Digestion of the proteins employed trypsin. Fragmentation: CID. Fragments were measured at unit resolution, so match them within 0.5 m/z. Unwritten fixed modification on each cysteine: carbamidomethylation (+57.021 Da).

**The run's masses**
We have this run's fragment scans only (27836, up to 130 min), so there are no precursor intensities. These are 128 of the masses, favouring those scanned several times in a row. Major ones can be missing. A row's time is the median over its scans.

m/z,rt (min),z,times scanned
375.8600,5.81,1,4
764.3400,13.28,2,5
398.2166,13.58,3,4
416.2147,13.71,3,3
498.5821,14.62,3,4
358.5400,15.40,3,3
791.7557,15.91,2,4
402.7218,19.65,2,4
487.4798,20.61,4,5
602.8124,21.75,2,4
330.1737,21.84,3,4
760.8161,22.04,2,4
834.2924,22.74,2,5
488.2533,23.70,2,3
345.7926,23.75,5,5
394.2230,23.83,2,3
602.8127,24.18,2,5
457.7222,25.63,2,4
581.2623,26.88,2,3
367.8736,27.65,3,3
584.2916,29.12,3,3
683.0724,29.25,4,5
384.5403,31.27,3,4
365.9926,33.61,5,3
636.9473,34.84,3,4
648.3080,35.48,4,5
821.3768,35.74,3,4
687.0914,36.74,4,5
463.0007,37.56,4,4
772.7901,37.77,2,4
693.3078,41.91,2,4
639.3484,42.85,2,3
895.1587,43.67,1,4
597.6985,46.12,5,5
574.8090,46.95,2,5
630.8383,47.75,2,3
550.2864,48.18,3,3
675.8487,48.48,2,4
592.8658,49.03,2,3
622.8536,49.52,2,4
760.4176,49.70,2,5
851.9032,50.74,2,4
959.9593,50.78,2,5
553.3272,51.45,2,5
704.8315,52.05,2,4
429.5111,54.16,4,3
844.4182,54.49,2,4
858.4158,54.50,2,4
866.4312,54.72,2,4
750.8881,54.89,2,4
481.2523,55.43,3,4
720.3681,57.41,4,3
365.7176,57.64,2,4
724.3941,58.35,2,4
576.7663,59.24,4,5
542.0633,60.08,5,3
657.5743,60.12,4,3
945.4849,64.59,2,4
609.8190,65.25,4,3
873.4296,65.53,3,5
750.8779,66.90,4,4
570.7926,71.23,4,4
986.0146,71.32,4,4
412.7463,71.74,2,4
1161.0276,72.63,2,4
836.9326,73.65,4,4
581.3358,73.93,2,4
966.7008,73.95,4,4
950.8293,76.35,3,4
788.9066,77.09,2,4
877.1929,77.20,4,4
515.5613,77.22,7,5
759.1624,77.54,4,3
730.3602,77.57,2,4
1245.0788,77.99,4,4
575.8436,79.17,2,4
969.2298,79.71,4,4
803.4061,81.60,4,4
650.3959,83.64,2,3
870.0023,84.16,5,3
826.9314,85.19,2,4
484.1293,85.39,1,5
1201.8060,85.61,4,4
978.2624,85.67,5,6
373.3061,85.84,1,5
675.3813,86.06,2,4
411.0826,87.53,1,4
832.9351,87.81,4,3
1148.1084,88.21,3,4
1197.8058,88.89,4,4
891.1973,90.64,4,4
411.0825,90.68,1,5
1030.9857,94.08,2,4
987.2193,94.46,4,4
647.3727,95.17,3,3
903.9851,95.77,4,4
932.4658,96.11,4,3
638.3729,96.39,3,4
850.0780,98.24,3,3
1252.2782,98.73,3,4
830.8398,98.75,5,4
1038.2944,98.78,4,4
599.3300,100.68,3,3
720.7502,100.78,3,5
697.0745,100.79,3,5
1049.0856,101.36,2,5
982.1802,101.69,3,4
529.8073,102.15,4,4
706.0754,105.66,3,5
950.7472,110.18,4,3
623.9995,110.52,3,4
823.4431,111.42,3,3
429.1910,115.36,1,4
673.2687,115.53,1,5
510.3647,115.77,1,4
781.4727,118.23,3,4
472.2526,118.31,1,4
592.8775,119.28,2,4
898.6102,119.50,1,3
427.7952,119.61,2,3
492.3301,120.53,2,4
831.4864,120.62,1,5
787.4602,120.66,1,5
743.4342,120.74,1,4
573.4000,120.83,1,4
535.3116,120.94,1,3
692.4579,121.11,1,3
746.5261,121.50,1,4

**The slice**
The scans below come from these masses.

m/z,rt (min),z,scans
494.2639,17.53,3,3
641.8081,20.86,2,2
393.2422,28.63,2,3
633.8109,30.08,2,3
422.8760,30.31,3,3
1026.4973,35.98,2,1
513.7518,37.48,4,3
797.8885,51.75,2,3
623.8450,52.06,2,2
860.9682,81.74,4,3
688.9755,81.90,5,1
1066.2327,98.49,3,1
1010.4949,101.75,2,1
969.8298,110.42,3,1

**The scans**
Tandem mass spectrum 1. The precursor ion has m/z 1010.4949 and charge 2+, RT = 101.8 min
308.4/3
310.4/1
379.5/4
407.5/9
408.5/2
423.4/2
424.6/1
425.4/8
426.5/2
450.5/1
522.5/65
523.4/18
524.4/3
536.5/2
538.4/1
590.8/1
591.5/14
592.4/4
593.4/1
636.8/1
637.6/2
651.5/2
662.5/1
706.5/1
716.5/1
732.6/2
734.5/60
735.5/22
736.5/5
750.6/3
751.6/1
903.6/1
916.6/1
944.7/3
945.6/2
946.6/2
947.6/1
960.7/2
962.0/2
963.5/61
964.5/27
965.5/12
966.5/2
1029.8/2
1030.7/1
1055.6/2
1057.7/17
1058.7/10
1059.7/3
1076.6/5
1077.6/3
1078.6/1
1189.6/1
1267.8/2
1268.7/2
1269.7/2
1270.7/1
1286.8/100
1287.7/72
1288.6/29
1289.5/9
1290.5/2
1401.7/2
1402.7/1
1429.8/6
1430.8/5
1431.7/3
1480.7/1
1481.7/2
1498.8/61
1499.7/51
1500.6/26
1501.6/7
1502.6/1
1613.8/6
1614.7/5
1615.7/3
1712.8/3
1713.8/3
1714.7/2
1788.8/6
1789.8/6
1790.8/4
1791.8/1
Peptide call: PPIVDPDPLIPCDLMDGR 99%
Fragment annotation: 963.5 y8 | 1076.6 y9 | 1286.8 y11 | 1498.8 y13 | 1613.8 y14 | 1712.8 y15 | 308.4 b3 | 407.5 b4 | 522.5 b5 | 734.5 b7 | 944.7 b9 | 1057.7 b10 | 1429.8 b13 | 1788.8 b16 | 1268.7 y11-H2O | 379.5 a4 | 1029.8 a10 | 591.5 y5 or a6 | 408.5 b4 M+1 | 523.4 b5 M+1 | 735.5 b7 M+1 | 964.5 y8 M+1 | 1058.7 b10 M+1 | 1077.6 y9 M+1 | 1287.7 y11 M+1 | 1430.8 b13 M+1 | 1499.7 y13 M+1 | 1614.7 y14 M+1 | 1713.8 y15 M+1 | 1789.8 b16 M+1

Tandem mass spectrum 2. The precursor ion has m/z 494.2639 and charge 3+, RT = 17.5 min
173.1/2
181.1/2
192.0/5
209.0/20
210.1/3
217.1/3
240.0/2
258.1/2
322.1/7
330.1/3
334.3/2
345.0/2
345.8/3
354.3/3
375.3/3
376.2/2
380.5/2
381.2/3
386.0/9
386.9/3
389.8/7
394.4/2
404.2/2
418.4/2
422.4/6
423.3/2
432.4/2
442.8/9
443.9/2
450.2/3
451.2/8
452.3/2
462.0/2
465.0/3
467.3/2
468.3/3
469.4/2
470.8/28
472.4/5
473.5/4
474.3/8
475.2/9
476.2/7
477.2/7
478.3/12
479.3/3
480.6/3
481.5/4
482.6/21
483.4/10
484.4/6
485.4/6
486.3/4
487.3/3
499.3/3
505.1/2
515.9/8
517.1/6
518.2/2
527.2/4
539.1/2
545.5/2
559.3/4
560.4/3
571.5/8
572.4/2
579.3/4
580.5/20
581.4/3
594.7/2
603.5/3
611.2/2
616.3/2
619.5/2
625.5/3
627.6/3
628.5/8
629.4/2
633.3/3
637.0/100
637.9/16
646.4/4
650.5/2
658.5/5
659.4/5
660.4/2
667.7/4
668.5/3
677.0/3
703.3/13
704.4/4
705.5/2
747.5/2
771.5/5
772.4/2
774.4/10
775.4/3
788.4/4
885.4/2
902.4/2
Peptide call: AHIEKQAGELQEK 99%
Fragment annotation: 404.2 y3 | 646.4 y5 | 703.3 y6 | 774.4 y7 | 902.4 y8 | 580.5 y10++ | 637.0 y11++ | 470.8 y12+++ | 209.0 b2 | 322.1 b3 | 451.2 b4 | 579.3 b5 | 482.6 b9++ | 499.3 y4-H2O | 442.8 y8-H2O++ | 571.5 y10-H2O++ | 181.1 a2 | 452.3 b4 M+1 | 704.4 y6 M+1 | 775.4 y7 M+1

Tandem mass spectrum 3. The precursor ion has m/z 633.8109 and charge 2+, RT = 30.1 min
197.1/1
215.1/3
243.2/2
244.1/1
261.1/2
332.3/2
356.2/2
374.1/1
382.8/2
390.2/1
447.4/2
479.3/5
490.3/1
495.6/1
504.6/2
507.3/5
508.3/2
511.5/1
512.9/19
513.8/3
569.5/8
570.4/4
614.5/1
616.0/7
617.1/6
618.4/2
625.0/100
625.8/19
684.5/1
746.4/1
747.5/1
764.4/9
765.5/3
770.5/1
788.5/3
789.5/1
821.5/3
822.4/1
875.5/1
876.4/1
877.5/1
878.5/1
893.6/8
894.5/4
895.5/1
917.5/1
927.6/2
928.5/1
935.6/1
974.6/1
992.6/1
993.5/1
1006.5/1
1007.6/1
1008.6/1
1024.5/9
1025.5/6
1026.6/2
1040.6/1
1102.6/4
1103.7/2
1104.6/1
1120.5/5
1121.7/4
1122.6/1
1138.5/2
Peptide call: EIMEERFGQK 99%
Fragment annotation: 332.3 y3 | 479.3 y4 | 764.4 y6 | 893.6 y7 | 1024.5 y8 | 512.9 y8++ | 569.5 y9++ | 243.2 b2 | 788.5 b6 | 618.4 y5-NH3 | 1102.6 b9-H2O | 215.1 a2 | 625.0 precursor-H2O++ | 765.5 y6 M+1 | 789.5 b6 M+1 | 894.5 y7 M+1 | 1025.5 y8 M+1 | 1103.7 b9-H2O M+1

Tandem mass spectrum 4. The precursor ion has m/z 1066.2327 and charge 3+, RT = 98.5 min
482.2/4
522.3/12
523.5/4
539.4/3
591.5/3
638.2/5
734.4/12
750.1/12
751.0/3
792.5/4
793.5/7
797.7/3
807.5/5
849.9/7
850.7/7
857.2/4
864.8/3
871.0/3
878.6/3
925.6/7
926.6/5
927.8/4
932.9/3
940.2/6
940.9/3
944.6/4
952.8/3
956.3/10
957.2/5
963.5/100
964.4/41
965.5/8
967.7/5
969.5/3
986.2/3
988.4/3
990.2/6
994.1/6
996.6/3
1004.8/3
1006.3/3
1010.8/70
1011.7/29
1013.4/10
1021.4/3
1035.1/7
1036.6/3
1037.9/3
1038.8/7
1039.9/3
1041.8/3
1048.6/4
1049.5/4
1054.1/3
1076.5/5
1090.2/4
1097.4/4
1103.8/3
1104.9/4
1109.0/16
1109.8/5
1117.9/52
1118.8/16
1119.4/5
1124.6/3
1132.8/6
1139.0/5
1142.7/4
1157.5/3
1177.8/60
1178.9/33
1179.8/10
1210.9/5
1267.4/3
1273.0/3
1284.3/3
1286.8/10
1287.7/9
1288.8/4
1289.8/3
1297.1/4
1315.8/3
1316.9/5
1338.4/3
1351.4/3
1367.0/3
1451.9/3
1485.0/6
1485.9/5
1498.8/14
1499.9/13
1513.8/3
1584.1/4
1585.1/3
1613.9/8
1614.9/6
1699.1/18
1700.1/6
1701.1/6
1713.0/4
Compared with scan 1, this peptide measures about 1176.70 Da heavier. Shared peaks include that scan's y8, y9, y11, y13, y14 and y15. Shifted by that mass: scan 1's b3 to 1485.0 (b15 here), b4 to 1584.1 (b16 here), b5 to 1699.1 (b17 here).
Peptide call: IRLIAGPAANSLPPIVDPDPLIPCDLMDGR 90%
Fragment annotation: 591.5 y5 | 963.5 y8 | 1076.5 y9 | 1286.8 y11 | 1498.8 y13 | 750.1 y13++ | 1613.9 y14 | 1713.0 y15 | 857.2 y15++ | 1010.8 y18++ | 1315.8 y25++ | 1177.8 b12 | 1485.0 b15 | 1584.1 b16 | 1699.1 b17 | 956.3 b19++ | 1004.8 b20++ | 1117.9 b22++ | 1109.0 b22-H2O++ | 734.4 b15-H2O++ or b15-NH3++ | 964.4 y8 M+1 | 1178.9 b12 M+1 | 1287.7 y11 M+1 | 1485.9 b15 M+1 | 1499.9 y13 M+1 | 1585.1 b16 M+1 | 1614.9 y14 M+1 | 1700.1 b17 M+1

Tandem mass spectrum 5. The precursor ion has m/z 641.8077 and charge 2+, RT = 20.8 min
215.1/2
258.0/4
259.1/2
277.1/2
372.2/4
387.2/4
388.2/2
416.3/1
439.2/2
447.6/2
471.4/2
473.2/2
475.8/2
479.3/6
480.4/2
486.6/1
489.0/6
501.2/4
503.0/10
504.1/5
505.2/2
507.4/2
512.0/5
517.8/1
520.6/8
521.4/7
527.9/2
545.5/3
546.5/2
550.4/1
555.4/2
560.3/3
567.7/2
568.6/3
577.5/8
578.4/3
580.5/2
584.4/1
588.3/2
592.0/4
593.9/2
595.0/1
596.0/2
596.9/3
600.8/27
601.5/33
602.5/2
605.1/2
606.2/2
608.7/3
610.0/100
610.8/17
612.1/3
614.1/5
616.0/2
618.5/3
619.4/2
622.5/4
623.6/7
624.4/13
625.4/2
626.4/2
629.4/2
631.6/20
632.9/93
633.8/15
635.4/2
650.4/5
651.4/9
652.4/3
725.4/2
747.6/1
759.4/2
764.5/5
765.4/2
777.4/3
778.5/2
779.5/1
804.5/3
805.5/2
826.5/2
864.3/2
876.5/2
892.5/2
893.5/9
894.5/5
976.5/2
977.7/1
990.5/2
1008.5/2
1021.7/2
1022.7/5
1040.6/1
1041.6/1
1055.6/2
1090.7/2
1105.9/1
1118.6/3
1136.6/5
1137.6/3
Compared with scan 3, this peptide measures about 15.99 Da heavier. Recurring here: scan 3's y4, y6 and y7. Moved by the same mass, divided by the ion's charge: scan 3's b6 to 804.5, y8++ to 520.6.
Peptide call: EIM[Oxidation]EERFGQK 99%
Fragment annotation: 479.3 y4 | 635.4 y5 | 764.5 y6 | 893.5 y7 | 520.6 y8++ | 804.5 b6 | 1008.5 b8 | 876.5 y7-NH3 | 1022.7 y8-H2O | 372.2 b3-H2O | 501.2 b4-H2O | 1118.6 b9-H2O | 632.9 precursor-H2O++ | 480.4 y4 M+1 | 765.4 y6 M+1 | 805.5 b6 M+1 | 894.5 y7 M+1

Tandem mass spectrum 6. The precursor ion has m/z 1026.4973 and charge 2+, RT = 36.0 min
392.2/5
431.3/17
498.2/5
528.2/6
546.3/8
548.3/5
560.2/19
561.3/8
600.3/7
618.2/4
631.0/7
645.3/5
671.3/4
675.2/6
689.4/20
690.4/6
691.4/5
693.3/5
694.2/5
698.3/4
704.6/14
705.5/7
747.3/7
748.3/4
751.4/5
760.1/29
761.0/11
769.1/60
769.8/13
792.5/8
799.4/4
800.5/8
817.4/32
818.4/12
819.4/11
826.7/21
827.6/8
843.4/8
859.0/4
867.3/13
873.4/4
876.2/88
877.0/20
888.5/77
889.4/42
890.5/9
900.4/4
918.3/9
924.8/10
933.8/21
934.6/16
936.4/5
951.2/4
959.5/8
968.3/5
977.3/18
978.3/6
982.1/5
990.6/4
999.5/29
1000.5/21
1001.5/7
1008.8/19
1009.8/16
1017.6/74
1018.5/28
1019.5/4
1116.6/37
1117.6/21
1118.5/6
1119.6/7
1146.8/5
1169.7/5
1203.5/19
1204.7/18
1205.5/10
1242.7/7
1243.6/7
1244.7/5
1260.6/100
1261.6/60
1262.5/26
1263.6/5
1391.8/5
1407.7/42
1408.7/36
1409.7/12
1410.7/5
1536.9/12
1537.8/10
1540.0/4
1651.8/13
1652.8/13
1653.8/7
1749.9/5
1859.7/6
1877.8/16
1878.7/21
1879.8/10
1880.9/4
Peptide call: VSDVDEFGSVEAQEEKKR 99%
Fragment annotation: 431.3 y3 | 560.2 y4 | 689.4 y5 | 817.4 y6 | 888.5 y7 | 1116.6 y9 | 1203.5 y10 | 1260.6 y11 | 631.0 y11++ | 1407.7 y12 | 704.6 y12++ | 1536.9 y13 | 769.1 y13++ | 1651.8 y14 | 826.7 y14++ | 876.2 y15++ | 645.3 b6 | 792.5 b7 | 936.4 b9 | 1749.9 b16 | 1877.8 b17 | 671.3 y5-H2O | 799.4 y6-H2O | 800.5 y6-NH3 | 999.5 y8-H2O | 1242.7 y11-H2O | 1243.6 y11-NH3 | 760.1 y13-H2O++ | 498.2 b5-H2O | 918.3 b9-H2O | 561.3 y4 M+1 | 690.4 y5 M+1 | 818.4 y6 M+1 | 889.4 y7 M+1 | 1117.6 y9 M+1 | 1204.7 y10 M+1 | 1244.7 y11-NH3 M+1 | 1261.6 y11 M+1 | 1408.7 y12 M+1 | 1537.8 y13 M+1 | 1652.8 y14 M+1 | 1878.7 b17 M+1

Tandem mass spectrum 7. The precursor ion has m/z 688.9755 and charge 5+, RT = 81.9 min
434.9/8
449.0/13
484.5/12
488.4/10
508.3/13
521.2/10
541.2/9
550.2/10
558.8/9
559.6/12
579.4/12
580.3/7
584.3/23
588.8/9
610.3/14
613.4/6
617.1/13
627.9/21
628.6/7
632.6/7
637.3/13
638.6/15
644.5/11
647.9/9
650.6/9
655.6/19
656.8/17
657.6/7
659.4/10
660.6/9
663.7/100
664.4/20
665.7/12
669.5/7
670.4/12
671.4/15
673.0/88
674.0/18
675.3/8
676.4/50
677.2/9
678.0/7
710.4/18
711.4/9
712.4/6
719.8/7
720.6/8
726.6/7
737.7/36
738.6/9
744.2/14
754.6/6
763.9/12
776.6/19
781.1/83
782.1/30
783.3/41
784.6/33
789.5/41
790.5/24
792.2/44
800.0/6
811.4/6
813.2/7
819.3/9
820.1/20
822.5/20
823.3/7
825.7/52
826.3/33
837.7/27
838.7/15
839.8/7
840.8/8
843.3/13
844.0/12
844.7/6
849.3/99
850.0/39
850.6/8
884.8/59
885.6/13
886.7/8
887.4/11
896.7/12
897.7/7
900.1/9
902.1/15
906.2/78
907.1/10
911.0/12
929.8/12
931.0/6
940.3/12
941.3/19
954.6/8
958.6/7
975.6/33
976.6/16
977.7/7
Peptide call: SKAILAAAGIAEDVKISELSEGQIDTLRDEVAK 99%
Fragment annotation: 673.0 y12++ | 902.1 y16++ | 825.7 y22+++ | 849.3 y23+++ | 584.3 b6 | 783.3 b9 | 820.1 b17++ | 884.8 b18++

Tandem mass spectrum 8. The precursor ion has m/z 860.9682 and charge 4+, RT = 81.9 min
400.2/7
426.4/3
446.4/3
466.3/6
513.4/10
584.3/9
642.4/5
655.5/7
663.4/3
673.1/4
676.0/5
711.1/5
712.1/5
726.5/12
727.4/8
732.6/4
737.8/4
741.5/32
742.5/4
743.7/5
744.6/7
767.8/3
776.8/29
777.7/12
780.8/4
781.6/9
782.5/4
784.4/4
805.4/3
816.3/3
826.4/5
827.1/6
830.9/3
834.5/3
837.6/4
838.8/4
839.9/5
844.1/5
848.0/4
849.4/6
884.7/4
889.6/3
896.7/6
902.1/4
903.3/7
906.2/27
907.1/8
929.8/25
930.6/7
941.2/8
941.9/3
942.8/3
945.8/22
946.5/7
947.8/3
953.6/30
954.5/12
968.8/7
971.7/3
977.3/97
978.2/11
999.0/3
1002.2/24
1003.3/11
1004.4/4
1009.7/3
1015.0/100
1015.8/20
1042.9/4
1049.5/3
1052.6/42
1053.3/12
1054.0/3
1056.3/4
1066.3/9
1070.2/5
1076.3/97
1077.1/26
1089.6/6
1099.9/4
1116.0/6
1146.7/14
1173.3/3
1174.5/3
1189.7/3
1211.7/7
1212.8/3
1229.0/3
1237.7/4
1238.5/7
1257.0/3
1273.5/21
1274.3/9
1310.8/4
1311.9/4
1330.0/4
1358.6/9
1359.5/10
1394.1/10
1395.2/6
Peptide call: SKAILAAAGIAEDVKISELSEGQIDTLRDEVAK 99%
Fragment annotation: 446.4 y4 | 902.1 y16++ | 945.8 y17++ | 1002.2 y18++ | 1066.3 y19++ | 1173.3 y21++ | 1237.7 y22++ | 1273.5 y23++ | 1358.6 y25++ | 906.2 y25+++ | 1394.1 y26++ | 929.8 y26+++ | 953.6 y27+++ | 977.3 y28+++ | 1015.0 y29+++ | 1052.6 y30+++ | 1076.3 y31+++ | 400.2 b4 | 513.4 b5 | 584.3 b6 | 655.5 b7 | 726.5 b8 | 896.7 b10 | 1211.7 b13 | 1310.8 b14 | 941.2 b19++ | 1212.8 b13 M+1 | 1311.9 b14 M+1

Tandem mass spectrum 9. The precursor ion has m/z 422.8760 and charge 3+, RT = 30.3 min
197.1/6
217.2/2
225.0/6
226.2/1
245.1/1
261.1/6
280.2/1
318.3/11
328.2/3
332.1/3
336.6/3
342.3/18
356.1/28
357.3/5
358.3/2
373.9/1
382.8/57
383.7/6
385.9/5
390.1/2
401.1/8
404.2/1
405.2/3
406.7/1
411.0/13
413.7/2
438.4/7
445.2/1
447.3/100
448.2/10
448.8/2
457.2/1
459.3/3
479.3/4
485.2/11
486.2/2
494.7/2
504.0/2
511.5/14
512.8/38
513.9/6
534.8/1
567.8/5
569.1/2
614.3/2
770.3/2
Same neutral mass as scan 3, in a different charge state and at about the same time. The peaks in common include scan 3's y3, y4 and y8++.
Peptide call: EIMEERFGQK 99%
Fragment annotation: 332.1 y3 | 479.3 y4 | 318.3 y5++ | 382.8 y6++ | 447.3 y7++ | 512.8 y8++ | 342.3 y8+++ | 225.0 b2-H2O | 356.1 b3-H2O | 485.2 b4-H2O | 614.3 b5-H2O | 357.3 b3-H2O M+1 | 486.2 b4-H2O M+1

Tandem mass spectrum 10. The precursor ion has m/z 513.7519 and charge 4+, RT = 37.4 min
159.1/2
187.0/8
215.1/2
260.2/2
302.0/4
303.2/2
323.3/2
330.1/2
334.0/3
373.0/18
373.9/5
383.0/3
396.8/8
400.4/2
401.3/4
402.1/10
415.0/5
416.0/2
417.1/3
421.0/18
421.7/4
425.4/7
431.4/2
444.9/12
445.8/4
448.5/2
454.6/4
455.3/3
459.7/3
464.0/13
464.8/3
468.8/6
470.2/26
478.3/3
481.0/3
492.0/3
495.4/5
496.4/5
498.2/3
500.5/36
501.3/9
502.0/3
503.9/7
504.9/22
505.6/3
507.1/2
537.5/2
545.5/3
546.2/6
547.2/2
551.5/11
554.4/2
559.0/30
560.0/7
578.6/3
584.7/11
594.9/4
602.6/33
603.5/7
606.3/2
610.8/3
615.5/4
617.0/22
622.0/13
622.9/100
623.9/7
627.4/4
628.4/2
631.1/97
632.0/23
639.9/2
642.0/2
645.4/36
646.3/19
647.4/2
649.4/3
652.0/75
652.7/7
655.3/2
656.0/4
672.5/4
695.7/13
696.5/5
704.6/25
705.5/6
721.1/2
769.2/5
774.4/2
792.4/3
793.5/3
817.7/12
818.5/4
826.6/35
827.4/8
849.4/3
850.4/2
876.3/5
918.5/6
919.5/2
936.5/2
The same neutral mass as scan 6, in a different charge state. Recurring here: that scan's b6, b7, b9, y3, y11++, y12++ and y14++.
Peptide call: VSDVDEFGSVEAQEEKKR 99%
Fragment annotation: 431.4 y3 | 444.9 y7++ | 559.0 y9++ | 373.0 y9+++ | 602.6 y10++ | 402.1 y10+++ | 631.1 y11++ | 421.0 y11+++ | 704.6 y12++ | 470.2 y12+++ | 826.6 y14++ | 551.5 y14+++ | 584.7 y15+++ | 622.9 y16+++ | 652.0 y17+++ | 187.0 b2 | 302.0 b3 | 401.3 b4 | 645.4 b6 | 792.4 b7 | 396.8 b7++ | 849.4 b8 | 936.5 b9 | 622.0 y11-H2O++ | 817.7 y6 or y14-H2O++ | 646.3 b6 M+1 | 850.4 b8 M+1

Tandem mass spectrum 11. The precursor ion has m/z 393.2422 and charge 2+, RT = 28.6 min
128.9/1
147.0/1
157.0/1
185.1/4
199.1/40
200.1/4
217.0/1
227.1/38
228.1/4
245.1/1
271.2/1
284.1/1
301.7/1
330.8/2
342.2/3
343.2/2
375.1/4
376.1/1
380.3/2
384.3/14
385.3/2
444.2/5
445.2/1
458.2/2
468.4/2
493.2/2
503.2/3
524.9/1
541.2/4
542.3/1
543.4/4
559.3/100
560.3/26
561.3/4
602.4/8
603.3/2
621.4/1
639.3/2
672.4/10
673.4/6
Peptide call: LLDTPVK 99%
Fragment annotation: 343.2 y3 | 444.2 y4 | 559.3 y5 | 672.4 y6 | 227.1 b2 | 342.2 b3 | 639.3 b6 | 541.2 y5-H2O | 199.1 a2 | 384.3 precursor-H2O++ | 445.2 y4 M+1 | 560.3 y5 M+1 | 673.4 y6 M+1

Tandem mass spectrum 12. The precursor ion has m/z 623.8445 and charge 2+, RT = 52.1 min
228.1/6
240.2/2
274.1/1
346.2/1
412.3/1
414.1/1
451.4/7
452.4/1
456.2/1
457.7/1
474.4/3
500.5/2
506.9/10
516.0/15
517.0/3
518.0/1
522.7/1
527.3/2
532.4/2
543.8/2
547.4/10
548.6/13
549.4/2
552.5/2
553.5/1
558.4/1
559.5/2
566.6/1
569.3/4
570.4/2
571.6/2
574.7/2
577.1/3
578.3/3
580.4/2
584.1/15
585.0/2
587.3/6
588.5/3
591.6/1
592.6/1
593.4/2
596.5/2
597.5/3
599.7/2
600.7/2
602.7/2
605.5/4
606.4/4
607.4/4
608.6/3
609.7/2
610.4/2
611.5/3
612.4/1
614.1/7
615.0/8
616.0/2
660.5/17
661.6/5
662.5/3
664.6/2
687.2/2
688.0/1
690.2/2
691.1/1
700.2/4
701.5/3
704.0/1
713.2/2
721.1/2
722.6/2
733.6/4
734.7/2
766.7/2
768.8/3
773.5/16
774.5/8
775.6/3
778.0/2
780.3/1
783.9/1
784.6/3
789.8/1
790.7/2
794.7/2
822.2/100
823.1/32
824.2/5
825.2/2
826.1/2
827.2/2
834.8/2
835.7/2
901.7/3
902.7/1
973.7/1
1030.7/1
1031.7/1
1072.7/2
Peptide call: SEEKLLCLVR 99%
Fragment annotation: 547.4 y4 | 660.5 y5 | 773.5 y6 | 901.7 y7 | 451.4 y7++ | 516.0 y8++ | 474.4 b4 | 587.3 b5 | 506.9 y8-H2O++ | 569.3 b5-H2O | 615.0 precursor-H2O++ | 661.6 y5 M+1 | 774.5 y6 M+1 | 902.7 y7 M+1

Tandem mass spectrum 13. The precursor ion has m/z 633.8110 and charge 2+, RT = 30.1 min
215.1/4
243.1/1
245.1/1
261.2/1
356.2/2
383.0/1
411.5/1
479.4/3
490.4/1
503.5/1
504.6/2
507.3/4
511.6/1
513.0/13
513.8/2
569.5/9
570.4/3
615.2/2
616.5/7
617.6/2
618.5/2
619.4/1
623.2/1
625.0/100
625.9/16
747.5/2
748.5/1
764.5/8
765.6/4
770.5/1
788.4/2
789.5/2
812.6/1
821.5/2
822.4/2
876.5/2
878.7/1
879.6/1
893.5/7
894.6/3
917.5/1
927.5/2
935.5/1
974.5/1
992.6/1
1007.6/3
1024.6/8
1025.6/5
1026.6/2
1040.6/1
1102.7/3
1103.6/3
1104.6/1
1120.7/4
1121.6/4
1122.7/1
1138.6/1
The same precursor as scan 3 and at about the same time. The peaks in common include scan 3's b6, y4, y6, y7, y8, y8++ and y9++.
Peptide call: EIMEERFGQK 99%
Fragment annotation: 479.4 y4 | 764.5 y6 | 893.5 y7 | 1024.6 y8 | 513.0 y8++ | 569.5 y9++ | 788.4 b6 | 618.5 y5-NH3 | 747.5 y6-NH3 | 1007.6 y8-NH3 | 1102.7 b9-H2O | 215.1 a2 | 625.0 precursor-H2O++ | 748.5 y6-NH3 M+1 | 765.6 y6 M+1 | 894.6 y7 M+1 | 1025.6 y8 M+1

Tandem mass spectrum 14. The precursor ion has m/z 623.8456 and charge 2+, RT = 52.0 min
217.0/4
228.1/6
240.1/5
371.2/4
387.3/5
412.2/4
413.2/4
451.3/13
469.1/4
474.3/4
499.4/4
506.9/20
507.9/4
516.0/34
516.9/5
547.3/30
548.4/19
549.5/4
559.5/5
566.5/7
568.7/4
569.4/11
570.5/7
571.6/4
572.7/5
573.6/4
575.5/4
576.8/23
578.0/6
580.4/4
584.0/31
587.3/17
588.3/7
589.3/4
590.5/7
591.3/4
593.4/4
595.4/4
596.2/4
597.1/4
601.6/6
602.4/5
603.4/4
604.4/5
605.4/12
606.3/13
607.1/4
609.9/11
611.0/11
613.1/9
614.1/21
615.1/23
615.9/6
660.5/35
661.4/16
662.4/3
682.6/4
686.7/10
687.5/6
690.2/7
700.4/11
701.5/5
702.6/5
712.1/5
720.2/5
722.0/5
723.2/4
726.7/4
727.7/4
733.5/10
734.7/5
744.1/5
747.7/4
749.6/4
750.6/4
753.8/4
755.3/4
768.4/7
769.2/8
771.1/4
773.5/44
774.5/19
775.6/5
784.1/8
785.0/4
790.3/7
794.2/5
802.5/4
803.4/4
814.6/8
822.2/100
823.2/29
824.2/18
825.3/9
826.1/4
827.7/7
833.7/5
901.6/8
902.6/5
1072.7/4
Same precursor as scan 12 and at about the same time. Recurring here: scan 12's b4, b5, y4, y5, y6, y7, y7++ and y8++.
Peptide call: SEEKLLCLVR 99%
Fragment annotation: 387.3 y3 | 547.3 y4 | 660.5 y5 | 773.5 y6 | 901.6 y7 | 451.3 y7++ | 516.0 y8++ | 217.0 b2 | 474.3 b4 | 587.3 b5 | 700.4 b6 | 1072.7 b9 | 506.9 y8-H2O++ | 569.4 b5-H2O | 615.1 precursor-H2O++ | 588.3 b5 M+1 | 661.4 y5 M+1 | 701.5 b6 M+1 | 774.5 y6 M+1 | 902.6 y7 M+1

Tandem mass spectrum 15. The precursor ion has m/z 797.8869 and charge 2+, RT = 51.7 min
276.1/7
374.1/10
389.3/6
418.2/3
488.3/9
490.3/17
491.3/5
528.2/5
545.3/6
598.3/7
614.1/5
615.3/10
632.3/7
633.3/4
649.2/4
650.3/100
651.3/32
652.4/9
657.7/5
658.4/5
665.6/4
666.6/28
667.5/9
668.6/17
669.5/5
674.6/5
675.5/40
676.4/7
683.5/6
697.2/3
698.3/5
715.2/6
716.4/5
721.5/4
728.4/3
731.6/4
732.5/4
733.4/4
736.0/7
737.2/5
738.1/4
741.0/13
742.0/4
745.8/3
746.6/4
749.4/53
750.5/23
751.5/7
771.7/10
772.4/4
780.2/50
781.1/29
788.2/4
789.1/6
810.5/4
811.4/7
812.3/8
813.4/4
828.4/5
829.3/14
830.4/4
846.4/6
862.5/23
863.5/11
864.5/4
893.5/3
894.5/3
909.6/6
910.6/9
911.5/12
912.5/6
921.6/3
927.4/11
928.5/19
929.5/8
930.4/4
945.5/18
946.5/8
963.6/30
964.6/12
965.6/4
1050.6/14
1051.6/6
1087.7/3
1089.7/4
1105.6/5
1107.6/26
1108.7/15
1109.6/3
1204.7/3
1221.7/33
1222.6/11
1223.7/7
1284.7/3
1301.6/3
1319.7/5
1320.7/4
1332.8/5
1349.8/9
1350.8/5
Peptide call: NMQNGSTLVCTLTR 99%
Fragment annotation: 389.3 y3 | 490.3 y4 | 650.3 y5 | 749.4 y6 | 862.5 y7 | 963.6 y8 | 1050.6 y9 | 1107.6 y10 | 1221.7 y11 | 1349.8 y12 | 675.5 y12++ | 741.0 y13++ | 374.1 b3 | 488.3 b4 | 733.4 b7 | 846.4 b8 | 945.5 b9 | 1105.6 b10 | 1319.7 b12 | 1089.7 y10-H2O | 1204.7 y11-NH3 | 1332.8 y12-NH3 | 666.6 y12-H2O++ | 528.2 b5-NH3 | 615.3 b6-NH3 | 828.4 b8-H2O | 829.3 b8-NH3 | 927.4 b9-H2O | 928.5 b9-NH3 | 1301.6 b12-H2O | 491.3 y4 M+1 | 651.3 y5 M+1 | 750.5 y6 M+1 | 830.4 b8-NH3 M+1 | 863.5 y7 M+1 | 929.5 b9-NH3 M+1 | 964.6 y8 M+1 | 1051.6 y9 M+1 | 1108.7 y10 M+1 | 1222.6 y11 M+1 | 1320.7 b12 M+1 | 1350.8 y12 M+1

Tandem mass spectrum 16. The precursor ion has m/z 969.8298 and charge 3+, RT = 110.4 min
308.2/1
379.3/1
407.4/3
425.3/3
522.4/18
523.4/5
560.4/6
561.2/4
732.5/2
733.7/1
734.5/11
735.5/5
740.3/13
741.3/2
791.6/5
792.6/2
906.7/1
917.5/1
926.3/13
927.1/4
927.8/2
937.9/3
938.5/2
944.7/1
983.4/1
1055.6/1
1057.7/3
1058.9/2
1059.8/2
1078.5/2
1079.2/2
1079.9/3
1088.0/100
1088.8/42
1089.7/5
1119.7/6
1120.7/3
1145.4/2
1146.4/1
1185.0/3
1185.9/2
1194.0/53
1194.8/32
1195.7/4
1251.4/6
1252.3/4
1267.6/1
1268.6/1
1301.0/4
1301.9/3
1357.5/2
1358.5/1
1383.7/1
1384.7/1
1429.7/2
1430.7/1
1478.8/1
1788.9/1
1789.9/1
Against scan 1, the neutral mass is about 887.49 Da heavier. The peaks in common include that scan's b4, b5, b7 and b10.
Peptide call: PPIVDPDPLIPCDLMDGRDAFLTLAR 90%
Fragment annotation: 791.6 y7 | 1119.7 y10 | 560.4 y10++ | 1478.8 y13 | 740.3 y13++ | 926.3 y16++ | 1088.0 y19++ | 1194.0 y21++ | 1251.4 y22++ | 1301.0 y23++ | 937.9 y25+++ | 407.4 b4 | 522.4 b5 | 734.5 b7 | 1057.7 b10 | 523.4 b5 M+1 | 735.5 b7 M+1 | 792.6 y7 M+1 | 1058.9 b10 M+1 | 1120.7 y10 M+1

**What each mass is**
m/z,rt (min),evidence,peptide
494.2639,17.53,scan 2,AHIEKQAGELQEK
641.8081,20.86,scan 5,EIM[Oxidation]EERFGQK
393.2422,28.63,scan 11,LLDTPVK
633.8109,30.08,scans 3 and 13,EIMEERFGQK
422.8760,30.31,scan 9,EIMEERFGQK
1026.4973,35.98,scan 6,VSDVDEFGSVEAQEEKKR
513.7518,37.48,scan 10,VSDVDEFGSVEAQEEKKR
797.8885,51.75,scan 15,NMQNGSTLVCTLTR
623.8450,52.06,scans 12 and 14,SEEKLLCLVR
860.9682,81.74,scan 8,SKAILAAAGIAEDVKISELSEGQIDTLRDEVAK
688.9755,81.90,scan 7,SKAILAAAGIAEDVKISELSEGQIDTLRDEVAK
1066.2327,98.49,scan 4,IRLIAGPAANSLPPIVDPDPLIPCDLMDGR
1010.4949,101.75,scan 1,PPIVDPDPLIPCDLMDGR
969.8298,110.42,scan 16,PPIVDPDPLIPCDLMDGRDAFLTLAR